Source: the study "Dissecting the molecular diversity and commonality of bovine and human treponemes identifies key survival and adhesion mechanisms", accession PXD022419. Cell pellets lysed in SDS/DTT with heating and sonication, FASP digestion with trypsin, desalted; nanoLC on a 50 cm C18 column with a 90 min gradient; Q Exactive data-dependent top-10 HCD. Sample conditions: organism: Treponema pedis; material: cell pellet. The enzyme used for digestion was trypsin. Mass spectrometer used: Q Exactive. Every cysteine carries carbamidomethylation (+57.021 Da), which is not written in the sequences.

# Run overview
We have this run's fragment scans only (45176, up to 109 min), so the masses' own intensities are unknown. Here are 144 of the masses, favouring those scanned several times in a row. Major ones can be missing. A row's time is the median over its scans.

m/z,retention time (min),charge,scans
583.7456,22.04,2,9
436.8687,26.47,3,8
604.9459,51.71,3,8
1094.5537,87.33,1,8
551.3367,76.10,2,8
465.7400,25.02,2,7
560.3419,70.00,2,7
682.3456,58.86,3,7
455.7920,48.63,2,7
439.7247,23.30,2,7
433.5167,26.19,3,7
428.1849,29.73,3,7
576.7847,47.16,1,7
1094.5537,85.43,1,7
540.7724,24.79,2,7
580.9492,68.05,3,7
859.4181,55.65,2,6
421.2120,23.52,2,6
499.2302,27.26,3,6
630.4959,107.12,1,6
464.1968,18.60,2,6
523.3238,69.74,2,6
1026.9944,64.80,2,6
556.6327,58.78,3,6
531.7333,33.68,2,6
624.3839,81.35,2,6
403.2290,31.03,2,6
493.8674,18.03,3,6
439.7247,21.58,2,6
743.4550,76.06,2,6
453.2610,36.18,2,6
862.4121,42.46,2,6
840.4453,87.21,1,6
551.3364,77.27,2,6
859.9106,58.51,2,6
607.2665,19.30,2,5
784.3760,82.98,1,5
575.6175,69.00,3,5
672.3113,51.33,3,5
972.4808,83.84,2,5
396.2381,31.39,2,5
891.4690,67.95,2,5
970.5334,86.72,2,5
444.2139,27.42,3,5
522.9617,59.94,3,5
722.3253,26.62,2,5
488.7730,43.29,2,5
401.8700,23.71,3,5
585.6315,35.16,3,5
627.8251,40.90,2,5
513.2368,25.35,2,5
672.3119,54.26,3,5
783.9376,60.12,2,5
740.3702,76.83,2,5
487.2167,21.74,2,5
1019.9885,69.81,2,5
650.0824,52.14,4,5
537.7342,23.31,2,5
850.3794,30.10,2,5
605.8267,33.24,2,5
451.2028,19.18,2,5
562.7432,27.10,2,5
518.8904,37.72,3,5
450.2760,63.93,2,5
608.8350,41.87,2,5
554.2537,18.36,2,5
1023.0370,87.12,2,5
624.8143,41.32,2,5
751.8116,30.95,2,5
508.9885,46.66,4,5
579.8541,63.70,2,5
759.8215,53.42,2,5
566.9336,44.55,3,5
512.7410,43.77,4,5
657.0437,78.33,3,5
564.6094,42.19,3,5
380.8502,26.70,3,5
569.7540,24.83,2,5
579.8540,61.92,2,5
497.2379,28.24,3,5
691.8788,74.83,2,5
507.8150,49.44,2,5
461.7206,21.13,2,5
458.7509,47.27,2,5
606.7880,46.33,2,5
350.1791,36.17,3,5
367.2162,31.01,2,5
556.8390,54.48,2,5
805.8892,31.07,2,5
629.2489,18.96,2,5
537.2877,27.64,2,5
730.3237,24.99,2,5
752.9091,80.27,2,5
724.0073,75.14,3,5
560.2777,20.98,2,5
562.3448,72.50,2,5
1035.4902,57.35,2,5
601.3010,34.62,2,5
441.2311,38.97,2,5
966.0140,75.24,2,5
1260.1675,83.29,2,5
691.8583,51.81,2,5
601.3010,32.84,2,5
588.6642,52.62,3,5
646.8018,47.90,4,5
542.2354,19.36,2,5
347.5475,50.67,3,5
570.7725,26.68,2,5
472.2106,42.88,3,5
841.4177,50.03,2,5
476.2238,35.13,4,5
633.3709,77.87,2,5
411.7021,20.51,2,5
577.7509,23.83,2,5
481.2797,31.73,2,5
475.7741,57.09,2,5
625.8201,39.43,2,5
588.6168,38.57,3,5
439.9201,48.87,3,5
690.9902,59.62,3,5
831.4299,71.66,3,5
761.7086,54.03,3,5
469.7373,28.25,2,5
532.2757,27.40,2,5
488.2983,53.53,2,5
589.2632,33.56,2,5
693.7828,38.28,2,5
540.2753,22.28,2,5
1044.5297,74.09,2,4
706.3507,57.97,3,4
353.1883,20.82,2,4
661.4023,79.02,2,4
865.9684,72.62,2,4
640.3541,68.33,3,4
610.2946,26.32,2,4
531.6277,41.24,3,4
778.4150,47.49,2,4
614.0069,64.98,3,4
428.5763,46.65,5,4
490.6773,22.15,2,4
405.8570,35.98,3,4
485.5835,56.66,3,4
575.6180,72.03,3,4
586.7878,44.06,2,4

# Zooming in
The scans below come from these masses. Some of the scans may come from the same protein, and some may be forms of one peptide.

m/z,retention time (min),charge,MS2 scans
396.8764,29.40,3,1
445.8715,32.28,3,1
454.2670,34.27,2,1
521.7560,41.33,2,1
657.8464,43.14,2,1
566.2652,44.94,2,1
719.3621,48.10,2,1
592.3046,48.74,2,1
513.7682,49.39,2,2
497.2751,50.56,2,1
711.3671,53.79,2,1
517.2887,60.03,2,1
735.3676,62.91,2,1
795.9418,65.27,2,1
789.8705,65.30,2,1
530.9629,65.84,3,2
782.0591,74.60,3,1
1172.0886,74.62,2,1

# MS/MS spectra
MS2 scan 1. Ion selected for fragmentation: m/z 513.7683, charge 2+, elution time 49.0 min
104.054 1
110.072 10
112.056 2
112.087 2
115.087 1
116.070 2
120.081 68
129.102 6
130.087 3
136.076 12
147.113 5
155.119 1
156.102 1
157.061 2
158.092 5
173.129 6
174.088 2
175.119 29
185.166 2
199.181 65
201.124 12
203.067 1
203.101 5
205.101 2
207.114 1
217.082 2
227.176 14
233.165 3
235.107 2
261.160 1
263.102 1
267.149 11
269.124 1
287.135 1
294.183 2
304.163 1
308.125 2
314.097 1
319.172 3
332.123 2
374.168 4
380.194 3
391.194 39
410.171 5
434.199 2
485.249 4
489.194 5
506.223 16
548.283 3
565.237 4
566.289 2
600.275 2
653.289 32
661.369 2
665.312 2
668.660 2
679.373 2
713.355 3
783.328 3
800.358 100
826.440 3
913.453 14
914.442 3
Candidate: IIFFDSER
Estimated confidence: almost certain
Protein: Cholinephosphate cytidylyltransferase/choline kinase (TPE_0059, S5ZJ69, Treponema pedis)
Fragment matches:
800.358: y6
120.081: imm. F
199.181: a2
391.194: y3
653.289: y5
175.119: y1
506.223: y4
227.176: b2
158.092: y1-NH3
410.171: int(FFD)
489.194: y4-NH3
374.168: y3-NH3
783.328: y6-NH3
233.165: int(IF-CO)
112.087: imm. R-NH3
217.082: int(SE)
235.107: int(FD-CO)
304.163: y2
261.160: int(IF)
263.102: int(FD)
287.135: y2-NH3
203.067: int(DS)
Probable second peptide in the scan: ELHVSIPVVMDSGR, charge 3, m/z 513.61; its peaks: y3 319.172, b3 380.194, y4 434.199, y5 565.237

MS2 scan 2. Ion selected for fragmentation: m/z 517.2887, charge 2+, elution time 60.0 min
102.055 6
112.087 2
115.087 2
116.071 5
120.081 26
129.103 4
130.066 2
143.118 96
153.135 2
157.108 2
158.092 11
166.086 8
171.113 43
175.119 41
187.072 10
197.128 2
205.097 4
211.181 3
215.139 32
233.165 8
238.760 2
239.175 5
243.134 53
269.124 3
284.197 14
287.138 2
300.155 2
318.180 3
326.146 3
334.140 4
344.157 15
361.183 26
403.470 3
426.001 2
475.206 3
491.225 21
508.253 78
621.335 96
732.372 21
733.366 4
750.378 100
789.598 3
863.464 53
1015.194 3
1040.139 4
Candidate: GLLEIFGER
Estimated confidence: almost certain
Protein: Cholinephosphate cytidylyltransferase/choline kinase (TPE_0059, S5ZJ69, Treponema pedis)
Fragment matches:
750.378: y6
143.118: a2
621.335: y5
508.253: y4
863.464: y7
243.134: int(LE)
171.113: b2
175.119: y1
215.139: int(LE-CO)
361.183: y3
120.081: imm. F
732.372: y6-H2O
491.225: y4-NH3
344.157: y3-NH3
284.197: b3
158.092: y1-NH3
187.072: int(GE)
102.055: imm. E
205.097: int(FG)
334.140: int(FGE)
318.180: int(IFG)
112.087: imm. R-NH3
287.138: y2-NH3
157.108: y1-H2O

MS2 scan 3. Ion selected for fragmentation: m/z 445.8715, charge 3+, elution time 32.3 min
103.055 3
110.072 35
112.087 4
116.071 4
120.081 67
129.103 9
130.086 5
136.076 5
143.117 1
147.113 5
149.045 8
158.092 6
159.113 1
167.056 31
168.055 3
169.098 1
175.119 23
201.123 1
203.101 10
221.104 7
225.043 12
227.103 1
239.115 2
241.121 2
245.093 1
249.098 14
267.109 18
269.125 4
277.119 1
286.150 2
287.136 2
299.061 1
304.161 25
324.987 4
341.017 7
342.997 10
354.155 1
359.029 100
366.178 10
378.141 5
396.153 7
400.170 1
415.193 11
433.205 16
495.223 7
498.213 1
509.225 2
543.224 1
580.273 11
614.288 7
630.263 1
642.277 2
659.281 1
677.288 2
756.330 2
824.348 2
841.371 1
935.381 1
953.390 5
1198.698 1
Candidate: VEHEFNFEER
Estimated confidence: almost certain
Protein: Cholinephosphate cytidylyltransferase/choline kinase (TPE_0059, S5ZJ69, Treponema pedis)
Fragment matches:
120.081: imm. F
110.072: imm. H
304.161: y2
175.119: y1
267.109: int(EH)
433.205: y3
249.098: int(EH-H2O)
415.193: y3-H2O
580.273: y4
366.178: b3
396.153: int(EHE)
495.223: b4
158.092: y1-NH3
378.141: int(EHE-H2O)
953.390: y7-NH3
112.087: imm. R-NH3
824.348: y6-NH3
286.150: y2-H2O
287.136: y2-NH3
677.288: y5-NH3
239.115: int(EH-CO)
756.330: b6
201.123: a2
543.224: int(EHEF)
277.119: int(EF)

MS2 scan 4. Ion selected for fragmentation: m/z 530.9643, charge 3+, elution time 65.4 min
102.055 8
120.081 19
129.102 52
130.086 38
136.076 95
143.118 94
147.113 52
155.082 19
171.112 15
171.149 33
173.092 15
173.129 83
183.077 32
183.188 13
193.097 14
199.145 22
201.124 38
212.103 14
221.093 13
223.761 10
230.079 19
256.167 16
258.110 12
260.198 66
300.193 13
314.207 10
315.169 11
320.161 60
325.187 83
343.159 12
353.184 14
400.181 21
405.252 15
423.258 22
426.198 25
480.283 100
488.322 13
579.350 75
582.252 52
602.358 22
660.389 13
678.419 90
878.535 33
Candidate: EAGINDITVVVGYLK
Estimated confidence: almost certain
Protein: Cholinephosphate cytidylyltransferase/choline kinase (TPE_0059, S5ZJ69, Treponema pedis)
Fragment matches:
480.283: y4
136.076: imm. Y
143.118: int(GI-CO)
678.419: y6
173.129: int(TV-CO)
579.350: y5
260.198: y2
320.161: int(VGY)
147.113: y1
129.102: y1-H2O
582.252: b6-H2O
130.086: y1-NH3
201.124: int(TV)
878.535: y8
171.149: int(VV-CO)
183.077: b2-H2O
423.258: y3
199.145: int(VV)
400.181: int(GIND)
230.079: int(ND)
256.167: int(VVG)
405.252: y3-H2O
173.092: a2
171.112: int(GI)
193.097: int(GY-CO)
353.184: b4-H2O
221.093: int(GY)
300.193: int(TVV)
258.110: b3
343.159: int(IND)
314.207: int(ITV)
102.055: a1

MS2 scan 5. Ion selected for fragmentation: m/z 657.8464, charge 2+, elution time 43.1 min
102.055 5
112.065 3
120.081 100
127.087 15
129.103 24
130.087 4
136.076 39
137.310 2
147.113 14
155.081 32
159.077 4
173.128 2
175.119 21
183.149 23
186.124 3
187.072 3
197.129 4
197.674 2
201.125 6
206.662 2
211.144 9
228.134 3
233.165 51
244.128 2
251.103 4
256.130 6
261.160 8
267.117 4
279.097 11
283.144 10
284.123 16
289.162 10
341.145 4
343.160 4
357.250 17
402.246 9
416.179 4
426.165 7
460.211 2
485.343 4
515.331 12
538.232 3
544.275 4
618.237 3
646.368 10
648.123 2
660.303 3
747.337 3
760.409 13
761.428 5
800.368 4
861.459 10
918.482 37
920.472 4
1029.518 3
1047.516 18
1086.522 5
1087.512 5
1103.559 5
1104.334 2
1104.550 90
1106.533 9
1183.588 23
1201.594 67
Candidate: IPGEGTNMLINR
Estimated confidence: almost certain
Protein: Cholinephosphate cytidylyltransferase/choline kinase (TPE_0059, S5ZJ69, Treponema pedis)
Fragment matches:
1104.550: y10
1201.594: y11
918.482: y8
155.081: int(PG)
1183.588: y11-H2O
183.149: a2
175.119: y1
1047.516: y9
284.123: int(PGE)
127.087: int(PG-CO)
760.409: y6
515.331: y4
646.368: y5
861.459: y7
289.162: y2
402.246: y3
211.144: b2
102.055: imm. E
1087.512: y10-NH3
1086.522: y10-H2O
341.145: int(PGEG)
800.368: b8
159.077: int(GT)
187.072: int(GE)
228.134: int(IN)
1029.518: y9-H2O

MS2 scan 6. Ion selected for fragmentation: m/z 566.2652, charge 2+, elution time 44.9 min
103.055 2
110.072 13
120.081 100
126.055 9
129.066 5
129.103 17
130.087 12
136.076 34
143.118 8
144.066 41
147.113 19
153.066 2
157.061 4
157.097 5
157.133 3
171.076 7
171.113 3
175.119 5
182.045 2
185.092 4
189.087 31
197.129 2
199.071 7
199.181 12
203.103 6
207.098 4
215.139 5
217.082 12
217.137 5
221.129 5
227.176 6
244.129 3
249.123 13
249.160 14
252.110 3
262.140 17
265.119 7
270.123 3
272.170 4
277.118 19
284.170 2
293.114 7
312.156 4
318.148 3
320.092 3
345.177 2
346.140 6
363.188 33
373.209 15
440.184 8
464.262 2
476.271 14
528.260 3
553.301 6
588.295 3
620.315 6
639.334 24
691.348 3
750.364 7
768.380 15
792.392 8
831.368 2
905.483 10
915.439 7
Candidate: DTFEYLTDK
Estimated confidence: almost certain
Protein: Cholinephosphate cytidylyltransferase/choline kinase (TPE_0059, S5ZJ69, Treponema pedis)
Fragment matches:
120.081: imm. F
136.076: imm. Y
363.188: y3
189.087: a2
639.334: y5
277.118: int(FE)
147.113: y1
262.140: y2
129.103: y1-H2O
768.380: y6
476.271: y4
249.123: int(TF)
130.087: y1-NH3
217.082: b2
440.184: int(FEY)
915.439: y7
293.114: int(EY)
750.364: y6-H2O
199.071: b2-H2O
265.119: int(EY-CO)
346.140: b3-H2O
221.129: int(TF-CO)
215.139: int(LT)
244.129: y2-H2O
197.129: int(LT-H2O)
345.177: y3-H2O

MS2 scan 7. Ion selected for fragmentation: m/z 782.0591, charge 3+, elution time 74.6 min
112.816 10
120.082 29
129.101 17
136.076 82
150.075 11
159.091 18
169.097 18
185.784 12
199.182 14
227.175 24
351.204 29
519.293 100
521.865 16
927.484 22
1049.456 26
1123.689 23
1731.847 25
Candidate: ILFDMEQDGLLYTEGVPAFGK selected as M+1
Estimated confidence: about even
Protein: Cholinephosphate cytidylyltransferase/choline kinase (TPE_0059, S5ZJ69, Treponema pedis), if the peptide is right
Fragment matches:
519.293: y5
136.076: imm. Y
120.082: imm. F
351.204: y3
1049.456: b9
227.175: b2
169.097: int(PA)
129.101: y1-H2O
199.182: a2

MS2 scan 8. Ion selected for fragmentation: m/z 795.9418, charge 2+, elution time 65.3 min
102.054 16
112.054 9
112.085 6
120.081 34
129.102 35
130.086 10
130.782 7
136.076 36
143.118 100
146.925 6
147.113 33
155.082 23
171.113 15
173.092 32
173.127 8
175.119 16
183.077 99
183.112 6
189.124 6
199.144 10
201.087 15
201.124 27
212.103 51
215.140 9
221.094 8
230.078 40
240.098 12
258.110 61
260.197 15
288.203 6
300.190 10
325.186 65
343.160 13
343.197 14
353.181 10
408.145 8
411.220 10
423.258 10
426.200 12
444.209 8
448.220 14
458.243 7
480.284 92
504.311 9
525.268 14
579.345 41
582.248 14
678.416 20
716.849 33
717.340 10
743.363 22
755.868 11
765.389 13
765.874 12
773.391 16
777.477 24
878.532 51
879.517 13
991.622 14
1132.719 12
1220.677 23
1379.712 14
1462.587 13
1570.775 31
Same neutral mass as scan 4, in a different charge state and at about the same time. Recurring here: that scan's b3, y1, y2, y3, y4, y5, y6 and y8.
Candidate: EAGINDITVVVGYLK
Estimated confidence: almost certain
Protein: Cholinephosphate cytidylyltransferase/choline kinase (TPE_0059, S5ZJ69, Treponema pedis)
Fragment matches:
143.118: int(GI-CO)
183.077: b2-H2O
480.284: y4
258.110: b3
878.532: y8
579.345: y5
230.078: int(ND)
136.076: imm. Y
129.102: y1-H2O
147.113: y1
173.092: a2
201.124: int(TV)
777.477: y7
1220.677: y11
678.416: y6
102.054: a1
201.087: b2
260.197: y2
171.113: int(GI)
991.622: y9
582.248: b6-H2O
343.160: int(IND)
240.098: b3-H2O
353.181: b4-H2O
130.086: y1-NH3
300.190: int(TVV)
423.258: y3
199.144: int(VV)
215.140: int(IT)
444.209: int(NDIT)
173.127: int(TV-CO)
221.094: int(GY)
183.112: int(TV-H2O)

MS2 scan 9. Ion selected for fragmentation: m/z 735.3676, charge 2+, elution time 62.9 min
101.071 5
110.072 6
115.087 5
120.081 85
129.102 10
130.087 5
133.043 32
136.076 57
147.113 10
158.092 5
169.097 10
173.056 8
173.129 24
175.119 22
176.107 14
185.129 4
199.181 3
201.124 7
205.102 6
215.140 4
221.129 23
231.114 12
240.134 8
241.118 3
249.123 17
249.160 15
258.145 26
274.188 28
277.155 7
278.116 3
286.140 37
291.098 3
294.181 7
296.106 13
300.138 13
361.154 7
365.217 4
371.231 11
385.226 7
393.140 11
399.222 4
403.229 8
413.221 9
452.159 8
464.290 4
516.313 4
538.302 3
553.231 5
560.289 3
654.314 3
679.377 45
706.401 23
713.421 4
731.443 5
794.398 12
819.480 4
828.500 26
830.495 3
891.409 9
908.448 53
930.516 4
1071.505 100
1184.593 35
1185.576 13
Candidate: N(+0.98)GILYNDYLEVR
Estimated confidence: almost certain
Protein: Cholinephosphate cytidylyltransferase/choline kinase (TPE_0059, S5ZJ69, Treponema pedis)
Fragment matches:
1071.505: y8
136.076: imm. Y
908.448: y7
679.377: y5
286.140: b3
1184.593: y9
274.188: y2
258.145: a3
175.119: y1
249.160: int(LY-CO)
794.398: y6
371.231: a4
393.140: int(YND)
403.229: y3
173.056: b2
277.155: int(LY)
158.092: y1-NH3
516.313: y4
399.222: b4
278.116: int(YN)

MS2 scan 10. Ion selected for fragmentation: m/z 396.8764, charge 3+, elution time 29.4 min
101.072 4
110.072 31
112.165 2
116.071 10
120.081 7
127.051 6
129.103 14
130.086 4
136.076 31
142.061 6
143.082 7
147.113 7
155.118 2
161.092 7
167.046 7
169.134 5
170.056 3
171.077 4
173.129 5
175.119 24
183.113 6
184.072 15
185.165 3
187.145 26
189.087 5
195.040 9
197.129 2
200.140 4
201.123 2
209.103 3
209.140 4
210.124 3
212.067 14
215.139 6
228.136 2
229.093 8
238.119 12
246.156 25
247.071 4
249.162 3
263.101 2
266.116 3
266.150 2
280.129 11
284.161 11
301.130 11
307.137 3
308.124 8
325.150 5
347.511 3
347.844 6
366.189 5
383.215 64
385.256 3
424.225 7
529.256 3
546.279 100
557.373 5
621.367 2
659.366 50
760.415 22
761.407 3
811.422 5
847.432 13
Candidate: NNLSTLYHAR
Estimated confidence: almost certain
Protein: Cholinephosphate cytidylyltransferase/choline kinase (TPE_0059, S5ZJ69, Treponema pedis)
Fragment matches:
546.279: y4
383.215: y3
659.366: y5
110.072: imm. H
136.076: imm. Y
187.145: int(TL-CO)
246.156: y2
175.119: y1
760.415: y6
212.067: b2-NH3
301.130: int(YH)
229.093: b2
424.225: y7²⁺
161.092: int(ST-CO)
183.113: int(LS-H2O)
215.139: int(TL)
366.189: y3-NH3
189.087: int(ST)
173.129: int(LS-CO)
325.150: b3-NH3
200.140: int(NL-CO)
171.077: int(ST-H2O)
529.256: y4-NH3
209.103: int(HA)
201.123: int(LS)
197.129: int(TL-H2O)
228.136: int(NL)

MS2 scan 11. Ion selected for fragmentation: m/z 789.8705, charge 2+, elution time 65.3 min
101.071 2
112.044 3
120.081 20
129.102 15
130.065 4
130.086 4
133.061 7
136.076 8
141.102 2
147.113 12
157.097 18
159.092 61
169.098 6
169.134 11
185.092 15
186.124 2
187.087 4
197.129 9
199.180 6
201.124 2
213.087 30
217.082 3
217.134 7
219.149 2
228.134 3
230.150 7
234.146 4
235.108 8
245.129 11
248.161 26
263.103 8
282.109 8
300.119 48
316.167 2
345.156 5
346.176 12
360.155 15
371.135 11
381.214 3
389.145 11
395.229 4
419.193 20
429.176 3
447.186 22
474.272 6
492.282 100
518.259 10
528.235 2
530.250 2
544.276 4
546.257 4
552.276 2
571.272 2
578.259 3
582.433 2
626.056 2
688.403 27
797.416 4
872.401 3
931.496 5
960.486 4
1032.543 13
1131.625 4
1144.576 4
Candidate: DSWVMYGPVYFSK
Estimated confidence: almost certain
Protein: Cholinephosphate cytidylyltransferase/choline kinase (TPE_0059, S5ZJ69, Treponema pedis)
Fragment matches:
159.092: imm. W
120.081: imm. F
129.102: y1-H2O
147.113: y1
389.145: b3
371.135: b3-H2O
136.076: imm. Y
960.486: y8
797.416: y7
544.276: y4
234.146: y2
546.257: y9²⁺
130.086: y1-NH3
381.214: y3
Probable second peptide in the scan: SPDFVTGWPVPFTK, charge 2, m/z 789.40; its peaks: b2 185.092, y2 248.161, b3 300.119, y3 395.229, b4 447.186, y4 492.282, y6 688.403, y10 1131.625

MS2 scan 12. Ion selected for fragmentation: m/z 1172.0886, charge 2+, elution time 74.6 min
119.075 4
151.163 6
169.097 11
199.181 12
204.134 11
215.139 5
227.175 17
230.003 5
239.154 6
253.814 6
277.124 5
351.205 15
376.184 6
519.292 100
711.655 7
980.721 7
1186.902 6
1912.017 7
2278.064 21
Candidate: ILFDMEQDGLLYTEGVPAFGK
Estimated confidence: about even
Protein: Cholinephosphate cytidylyltransferase/choline kinase (TPE_0059, S5ZJ69, Treponema pedis), if the peptide is right
Fragment matches:
519.292: y5
227.175: b2
351.205: y3
199.181: a2
169.097: int(PA)
204.134: y2
376.184: int(LFD)

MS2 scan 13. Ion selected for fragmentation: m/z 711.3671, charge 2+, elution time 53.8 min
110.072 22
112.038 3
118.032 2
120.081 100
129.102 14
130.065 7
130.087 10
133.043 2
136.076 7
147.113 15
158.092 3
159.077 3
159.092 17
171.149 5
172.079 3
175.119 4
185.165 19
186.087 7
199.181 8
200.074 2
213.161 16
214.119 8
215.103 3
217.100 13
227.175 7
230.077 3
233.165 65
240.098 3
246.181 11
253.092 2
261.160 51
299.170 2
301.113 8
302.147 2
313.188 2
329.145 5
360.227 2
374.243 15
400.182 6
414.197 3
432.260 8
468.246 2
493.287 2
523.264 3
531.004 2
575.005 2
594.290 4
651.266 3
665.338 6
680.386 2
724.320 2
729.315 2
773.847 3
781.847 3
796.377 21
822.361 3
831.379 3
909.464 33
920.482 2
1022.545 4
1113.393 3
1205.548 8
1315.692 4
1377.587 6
Candidate: VDNAIIMAAGFGSR
Estimated confidence: almost certain
Protein: Cholinephosphate cytidylyltransferase/choline kinase (TPE_0059, S5ZJ69, Treponema pedis)
Fragment matches:
120.081: imm. F
909.464: y9
796.377: y8
301.113: int(DNA)
400.182: b4
665.338: y7
329.145: b3
1022.545: y10
175.119: y1
523.264: y5
158.092: y1-NH3
215.103: b2
414.197: int(DNAI)
299.170: int(NAI)
302.147: y3-NH3

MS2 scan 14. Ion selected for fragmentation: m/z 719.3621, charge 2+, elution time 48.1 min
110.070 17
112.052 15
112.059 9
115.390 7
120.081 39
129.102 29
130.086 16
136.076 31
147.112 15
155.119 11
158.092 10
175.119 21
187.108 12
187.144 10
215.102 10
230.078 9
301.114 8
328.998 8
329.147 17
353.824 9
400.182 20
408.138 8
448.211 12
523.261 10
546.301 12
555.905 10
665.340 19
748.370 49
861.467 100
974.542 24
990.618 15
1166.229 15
Against scan 13, this peptide measures about 15.99 Da heavier. Recurring here: scan 13's b2, b3, b4, y1, y5 and y7.
Candidate: VDNAIIM(+15.99)AAGFGSR
Estimated confidence: highly likely
Protein: Cholinephosphate cytidylyltransferase/choline kinase (TPE_0059, S5ZJ69, Treponema pedis)
Fragment matches:
748.370: y8-CH4SO
120.081: imm. F
974.542: y10-CH4SO
175.119: y1
400.182: b4
665.340: y7
329.147: b3
187.108: a2
158.092: y1-NH3
215.102: b2
523.261: y5
301.114: int(DNA)

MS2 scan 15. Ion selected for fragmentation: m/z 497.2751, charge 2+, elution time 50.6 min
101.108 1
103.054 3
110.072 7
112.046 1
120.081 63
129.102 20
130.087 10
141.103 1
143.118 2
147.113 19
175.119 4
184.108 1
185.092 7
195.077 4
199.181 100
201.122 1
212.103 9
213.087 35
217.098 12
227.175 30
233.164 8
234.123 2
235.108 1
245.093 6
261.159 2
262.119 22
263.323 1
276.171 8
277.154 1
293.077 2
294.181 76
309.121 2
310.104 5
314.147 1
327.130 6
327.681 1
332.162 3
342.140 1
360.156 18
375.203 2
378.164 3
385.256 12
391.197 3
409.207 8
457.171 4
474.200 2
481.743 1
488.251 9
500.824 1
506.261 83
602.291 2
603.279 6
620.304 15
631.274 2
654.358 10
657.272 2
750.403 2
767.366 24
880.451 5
Candidate: LLFNPDFK
Estimated confidence: almost certain
Protein: Cholinephosphate cytidylyltransferase/choline kinase (TPE_0059, S5ZJ69, Treponema pedis)
Fragment matches:
199.181: a2
506.261: y4
294.181: y2
120.081: imm. F
213.087: int(PD)
227.175: b2
767.366: y6
262.119: int(FN)
129.102: y1-H2O
147.113: y1
360.156: int(PDF)
620.304: y5
130.087: y1-NH3
212.103: int(NP)
488.251: y4-H2O
233.164: int(LF-CO)
409.207: y3
276.171: y2-H2O
185.092: int(PD-CO)
603.279: y5-NH3
327.130: int(NPD)
880.451: y7
391.197: y3-H2O
234.123: int(FN-CO)
261.159: int(LF)
474.200: int(FNPD)
602.291: y5-H2O
375.203: int(LFN)
101.108: imm. K
277.154: y2-NH3
184.108: int(NP-CO)

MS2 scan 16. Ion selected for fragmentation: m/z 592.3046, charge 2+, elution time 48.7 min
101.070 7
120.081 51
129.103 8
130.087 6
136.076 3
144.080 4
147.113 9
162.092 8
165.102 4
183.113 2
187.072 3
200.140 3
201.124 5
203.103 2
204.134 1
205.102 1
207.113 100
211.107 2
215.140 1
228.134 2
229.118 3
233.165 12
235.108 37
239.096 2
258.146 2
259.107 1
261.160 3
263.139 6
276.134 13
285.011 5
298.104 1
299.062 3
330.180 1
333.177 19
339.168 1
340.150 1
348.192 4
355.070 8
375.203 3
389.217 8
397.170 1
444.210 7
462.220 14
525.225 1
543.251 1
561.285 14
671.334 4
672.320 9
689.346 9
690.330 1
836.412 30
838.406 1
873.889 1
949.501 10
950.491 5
Candidate: SFLFQVEGEK
Estimated confidence: almost certain
Protein: Cholinephosphate cytidylyltransferase/choline kinase (TPE_0059, S5ZJ69, Treponema pedis)
Fragment matches:
207.113: a2
120.081: imm. F
235.108: b2
836.412: y7
333.177: y3
561.285: y5
462.220: y4
276.134: int(FQ)
233.165: int(FL-CO)
949.501: y8
672.320: y6-NH3
147.113: y1
689.346: y6
129.103: y1-H2O
389.217: int(LFQ)
101.070: imm. Q
444.210: y4-H2O
130.087: y1-NH3
201.124: int(VE-CO)
348.192: b3
671.334: y6-H2O
229.118: int(VE)
187.072: int(EG)
261.160: int(FL)
375.203: int(FQV)
200.140: int(QV-CO)
228.134: int(QV)
258.146: y2-H2O
211.107: int(VE-H2O)
330.180: b3-H2O

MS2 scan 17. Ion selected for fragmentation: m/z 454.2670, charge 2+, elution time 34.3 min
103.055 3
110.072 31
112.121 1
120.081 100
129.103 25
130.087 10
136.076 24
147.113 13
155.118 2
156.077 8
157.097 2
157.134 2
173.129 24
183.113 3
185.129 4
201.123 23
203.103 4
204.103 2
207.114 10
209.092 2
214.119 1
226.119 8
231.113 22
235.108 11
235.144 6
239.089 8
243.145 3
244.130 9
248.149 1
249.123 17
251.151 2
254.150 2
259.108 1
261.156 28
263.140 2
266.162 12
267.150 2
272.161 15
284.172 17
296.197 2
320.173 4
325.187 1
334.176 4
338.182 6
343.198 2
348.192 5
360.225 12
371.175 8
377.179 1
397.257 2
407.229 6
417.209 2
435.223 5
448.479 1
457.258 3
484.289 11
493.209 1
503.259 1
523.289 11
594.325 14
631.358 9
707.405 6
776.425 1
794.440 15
Candidate: ISLAYVNK
Estimated confidence: almost certain
Protein: Cholinephosphate cytidylyltransferase/choline kinase (TPE_0059, S5ZJ69, Treponema pedis)
Fragment matches:
261.156: y2
129.103: y1-H2O
173.129: a2
136.076: imm. Y
201.123: b2
794.440: y7
272.161: int(SLA)
594.325: y5
147.113: y1
360.225: y3
523.289: y4
130.087: y1-NH3
244.130: y2-NH3
707.405: y6
348.192: int(LAY)
435.223: int(SLAY)
334.176: int(AYV)
243.145: y2-H2O
183.113: b2-H2O
343.198: y3-NH3
254.150: int(SLA-H2O)
296.197: b3-H2O
776.425: y7-H2O
377.179: int(YVN)

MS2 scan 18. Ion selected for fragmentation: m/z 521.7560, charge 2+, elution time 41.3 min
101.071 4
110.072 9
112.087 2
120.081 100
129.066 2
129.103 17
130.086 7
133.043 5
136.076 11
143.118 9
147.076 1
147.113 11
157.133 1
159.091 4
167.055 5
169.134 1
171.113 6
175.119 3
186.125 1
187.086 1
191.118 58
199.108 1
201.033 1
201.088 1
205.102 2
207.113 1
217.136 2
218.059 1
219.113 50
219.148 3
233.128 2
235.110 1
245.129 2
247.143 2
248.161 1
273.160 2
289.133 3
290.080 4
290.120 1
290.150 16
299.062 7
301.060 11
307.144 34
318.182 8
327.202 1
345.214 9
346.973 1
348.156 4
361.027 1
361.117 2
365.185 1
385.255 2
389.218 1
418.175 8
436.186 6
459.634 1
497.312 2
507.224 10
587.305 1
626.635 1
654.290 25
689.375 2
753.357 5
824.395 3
Candidate: AFAVFAECK
Estimated confidence: almost certain
Protein: Cholinephosphate cytidylyltransferase/choline kinase (TPE_0059, S5ZJ69, Treponema pedis)
Fragment matches:
120.081: imm. F
191.118: a2
219.113: b2
307.144: y2
654.290: y5
129.103: y1-H2O
290.150: b3
147.113: y1
507.224: y4
143.118: int(AV-CO)
418.175: y3-H2O
318.182: int(FAV)
130.086: y1-NH3
171.113: int(AV)
436.186: y3
133.043: imm. C(cam)
753.357: y6
348.156: int(FAE)
290.080: int(EC)
824.395: y7
289.133: y2-H2O
219.148: int(VF-CO)
247.143: int(VF)
361.117: int(AEC)
201.088: int(AE)
290.120: y2-NH3
389.218: b4

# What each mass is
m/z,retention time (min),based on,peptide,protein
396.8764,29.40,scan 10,NNLSTLYHAR,Cholinephosphate cytidylyltransferase/choline kinase (S5ZJ69)
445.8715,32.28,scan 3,VEHEFNFEER,Cholinephosphate cytidylyltransferase/choline kinase (S5ZJ69)
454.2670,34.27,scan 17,ISLAYVNK,Cholinephosphate cytidylyltransferase/choline kinase (S5ZJ69)
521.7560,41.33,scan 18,AFAVFAECK,Cholinephosphate cytidylyltransferase/choline kinase (S5ZJ69)
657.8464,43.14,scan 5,IPGEGTNMLINR,Cholinephosphate cytidylyltransferase/choline kinase (S5ZJ69)
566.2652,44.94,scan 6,DTFEYLTDK,Cholinephosphate cytidylyltransferase/choline kinase (S5ZJ69)
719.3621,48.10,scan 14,VDNAIIM(+15.99)AAGFGSR,Cholinephosphate cytidylyltransferase/choline kinase (S5ZJ69)
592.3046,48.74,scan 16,SFLFQVEGEK,Cholinephosphate cytidylyltransferase/choline kinase (S5ZJ69)
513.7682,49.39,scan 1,IIFFDSER,Cholinephosphate cytidylyltransferase/choline kinase (S5ZJ69)
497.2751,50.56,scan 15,LLFNPDFK,Cholinephosphate cytidylyltransferase/choline kinase (S5ZJ69)
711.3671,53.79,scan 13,VDNAIIMAAGFGSR,Cholinephosphate cytidylyltransferase/choline kinase (S5ZJ69)
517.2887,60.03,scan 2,GLLEIFGER,Cholinephosphate cytidylyltransferase/choline kinase (S5ZJ69)
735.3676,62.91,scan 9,N(+0.98)GILYNDYLEVR,Cholinephosphate cytidylyltransferase/choline kinase (S5ZJ69)
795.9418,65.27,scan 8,EAGINDITVVVGYLK,Cholinephosphate cytidylyltransferase/choline kinase (S5ZJ69)
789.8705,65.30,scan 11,DSWVMYGPVYFSK,Cholinephosphate cytidylyltransferase/choline kinase (S5ZJ69)
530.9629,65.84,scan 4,EAGINDITVVVGYLK,Cholinephosphate cytidylyltransferase/choline kinase (S5ZJ69)
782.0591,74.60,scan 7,ILFDMEQDGLLYTEGVPAFGK selected as M+1 (uncertain),"Cholinephosphate cytidylyltransferase/choline kinase (S5ZJ69), if the peptide is right"
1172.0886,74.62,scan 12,ILFDMEQDGLLYTEGVPAFGK (uncertain),"Cholinephosphate cytidylyltransferase/choline kinase (S5ZJ69), if the peptide is right"

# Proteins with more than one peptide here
- Scans 1, 2, 3, 4, 5, 6, 8, 9, 10, 11, 13, 14, 15, 16, 17 and 18: 14 peptides of Cholinephosphate cytidylyltransferase/choline kinase (TPE_0059, S5ZJ69, Treponema pedis). These scans cover residues 39-46, 74-96, 107-115, 126-149, 154-161, 164-173, 233-245, 345-354, 359-370, 389-396, 435-444 and 456-467 of its 603 residues. Scans 7 and 12 may belong here too.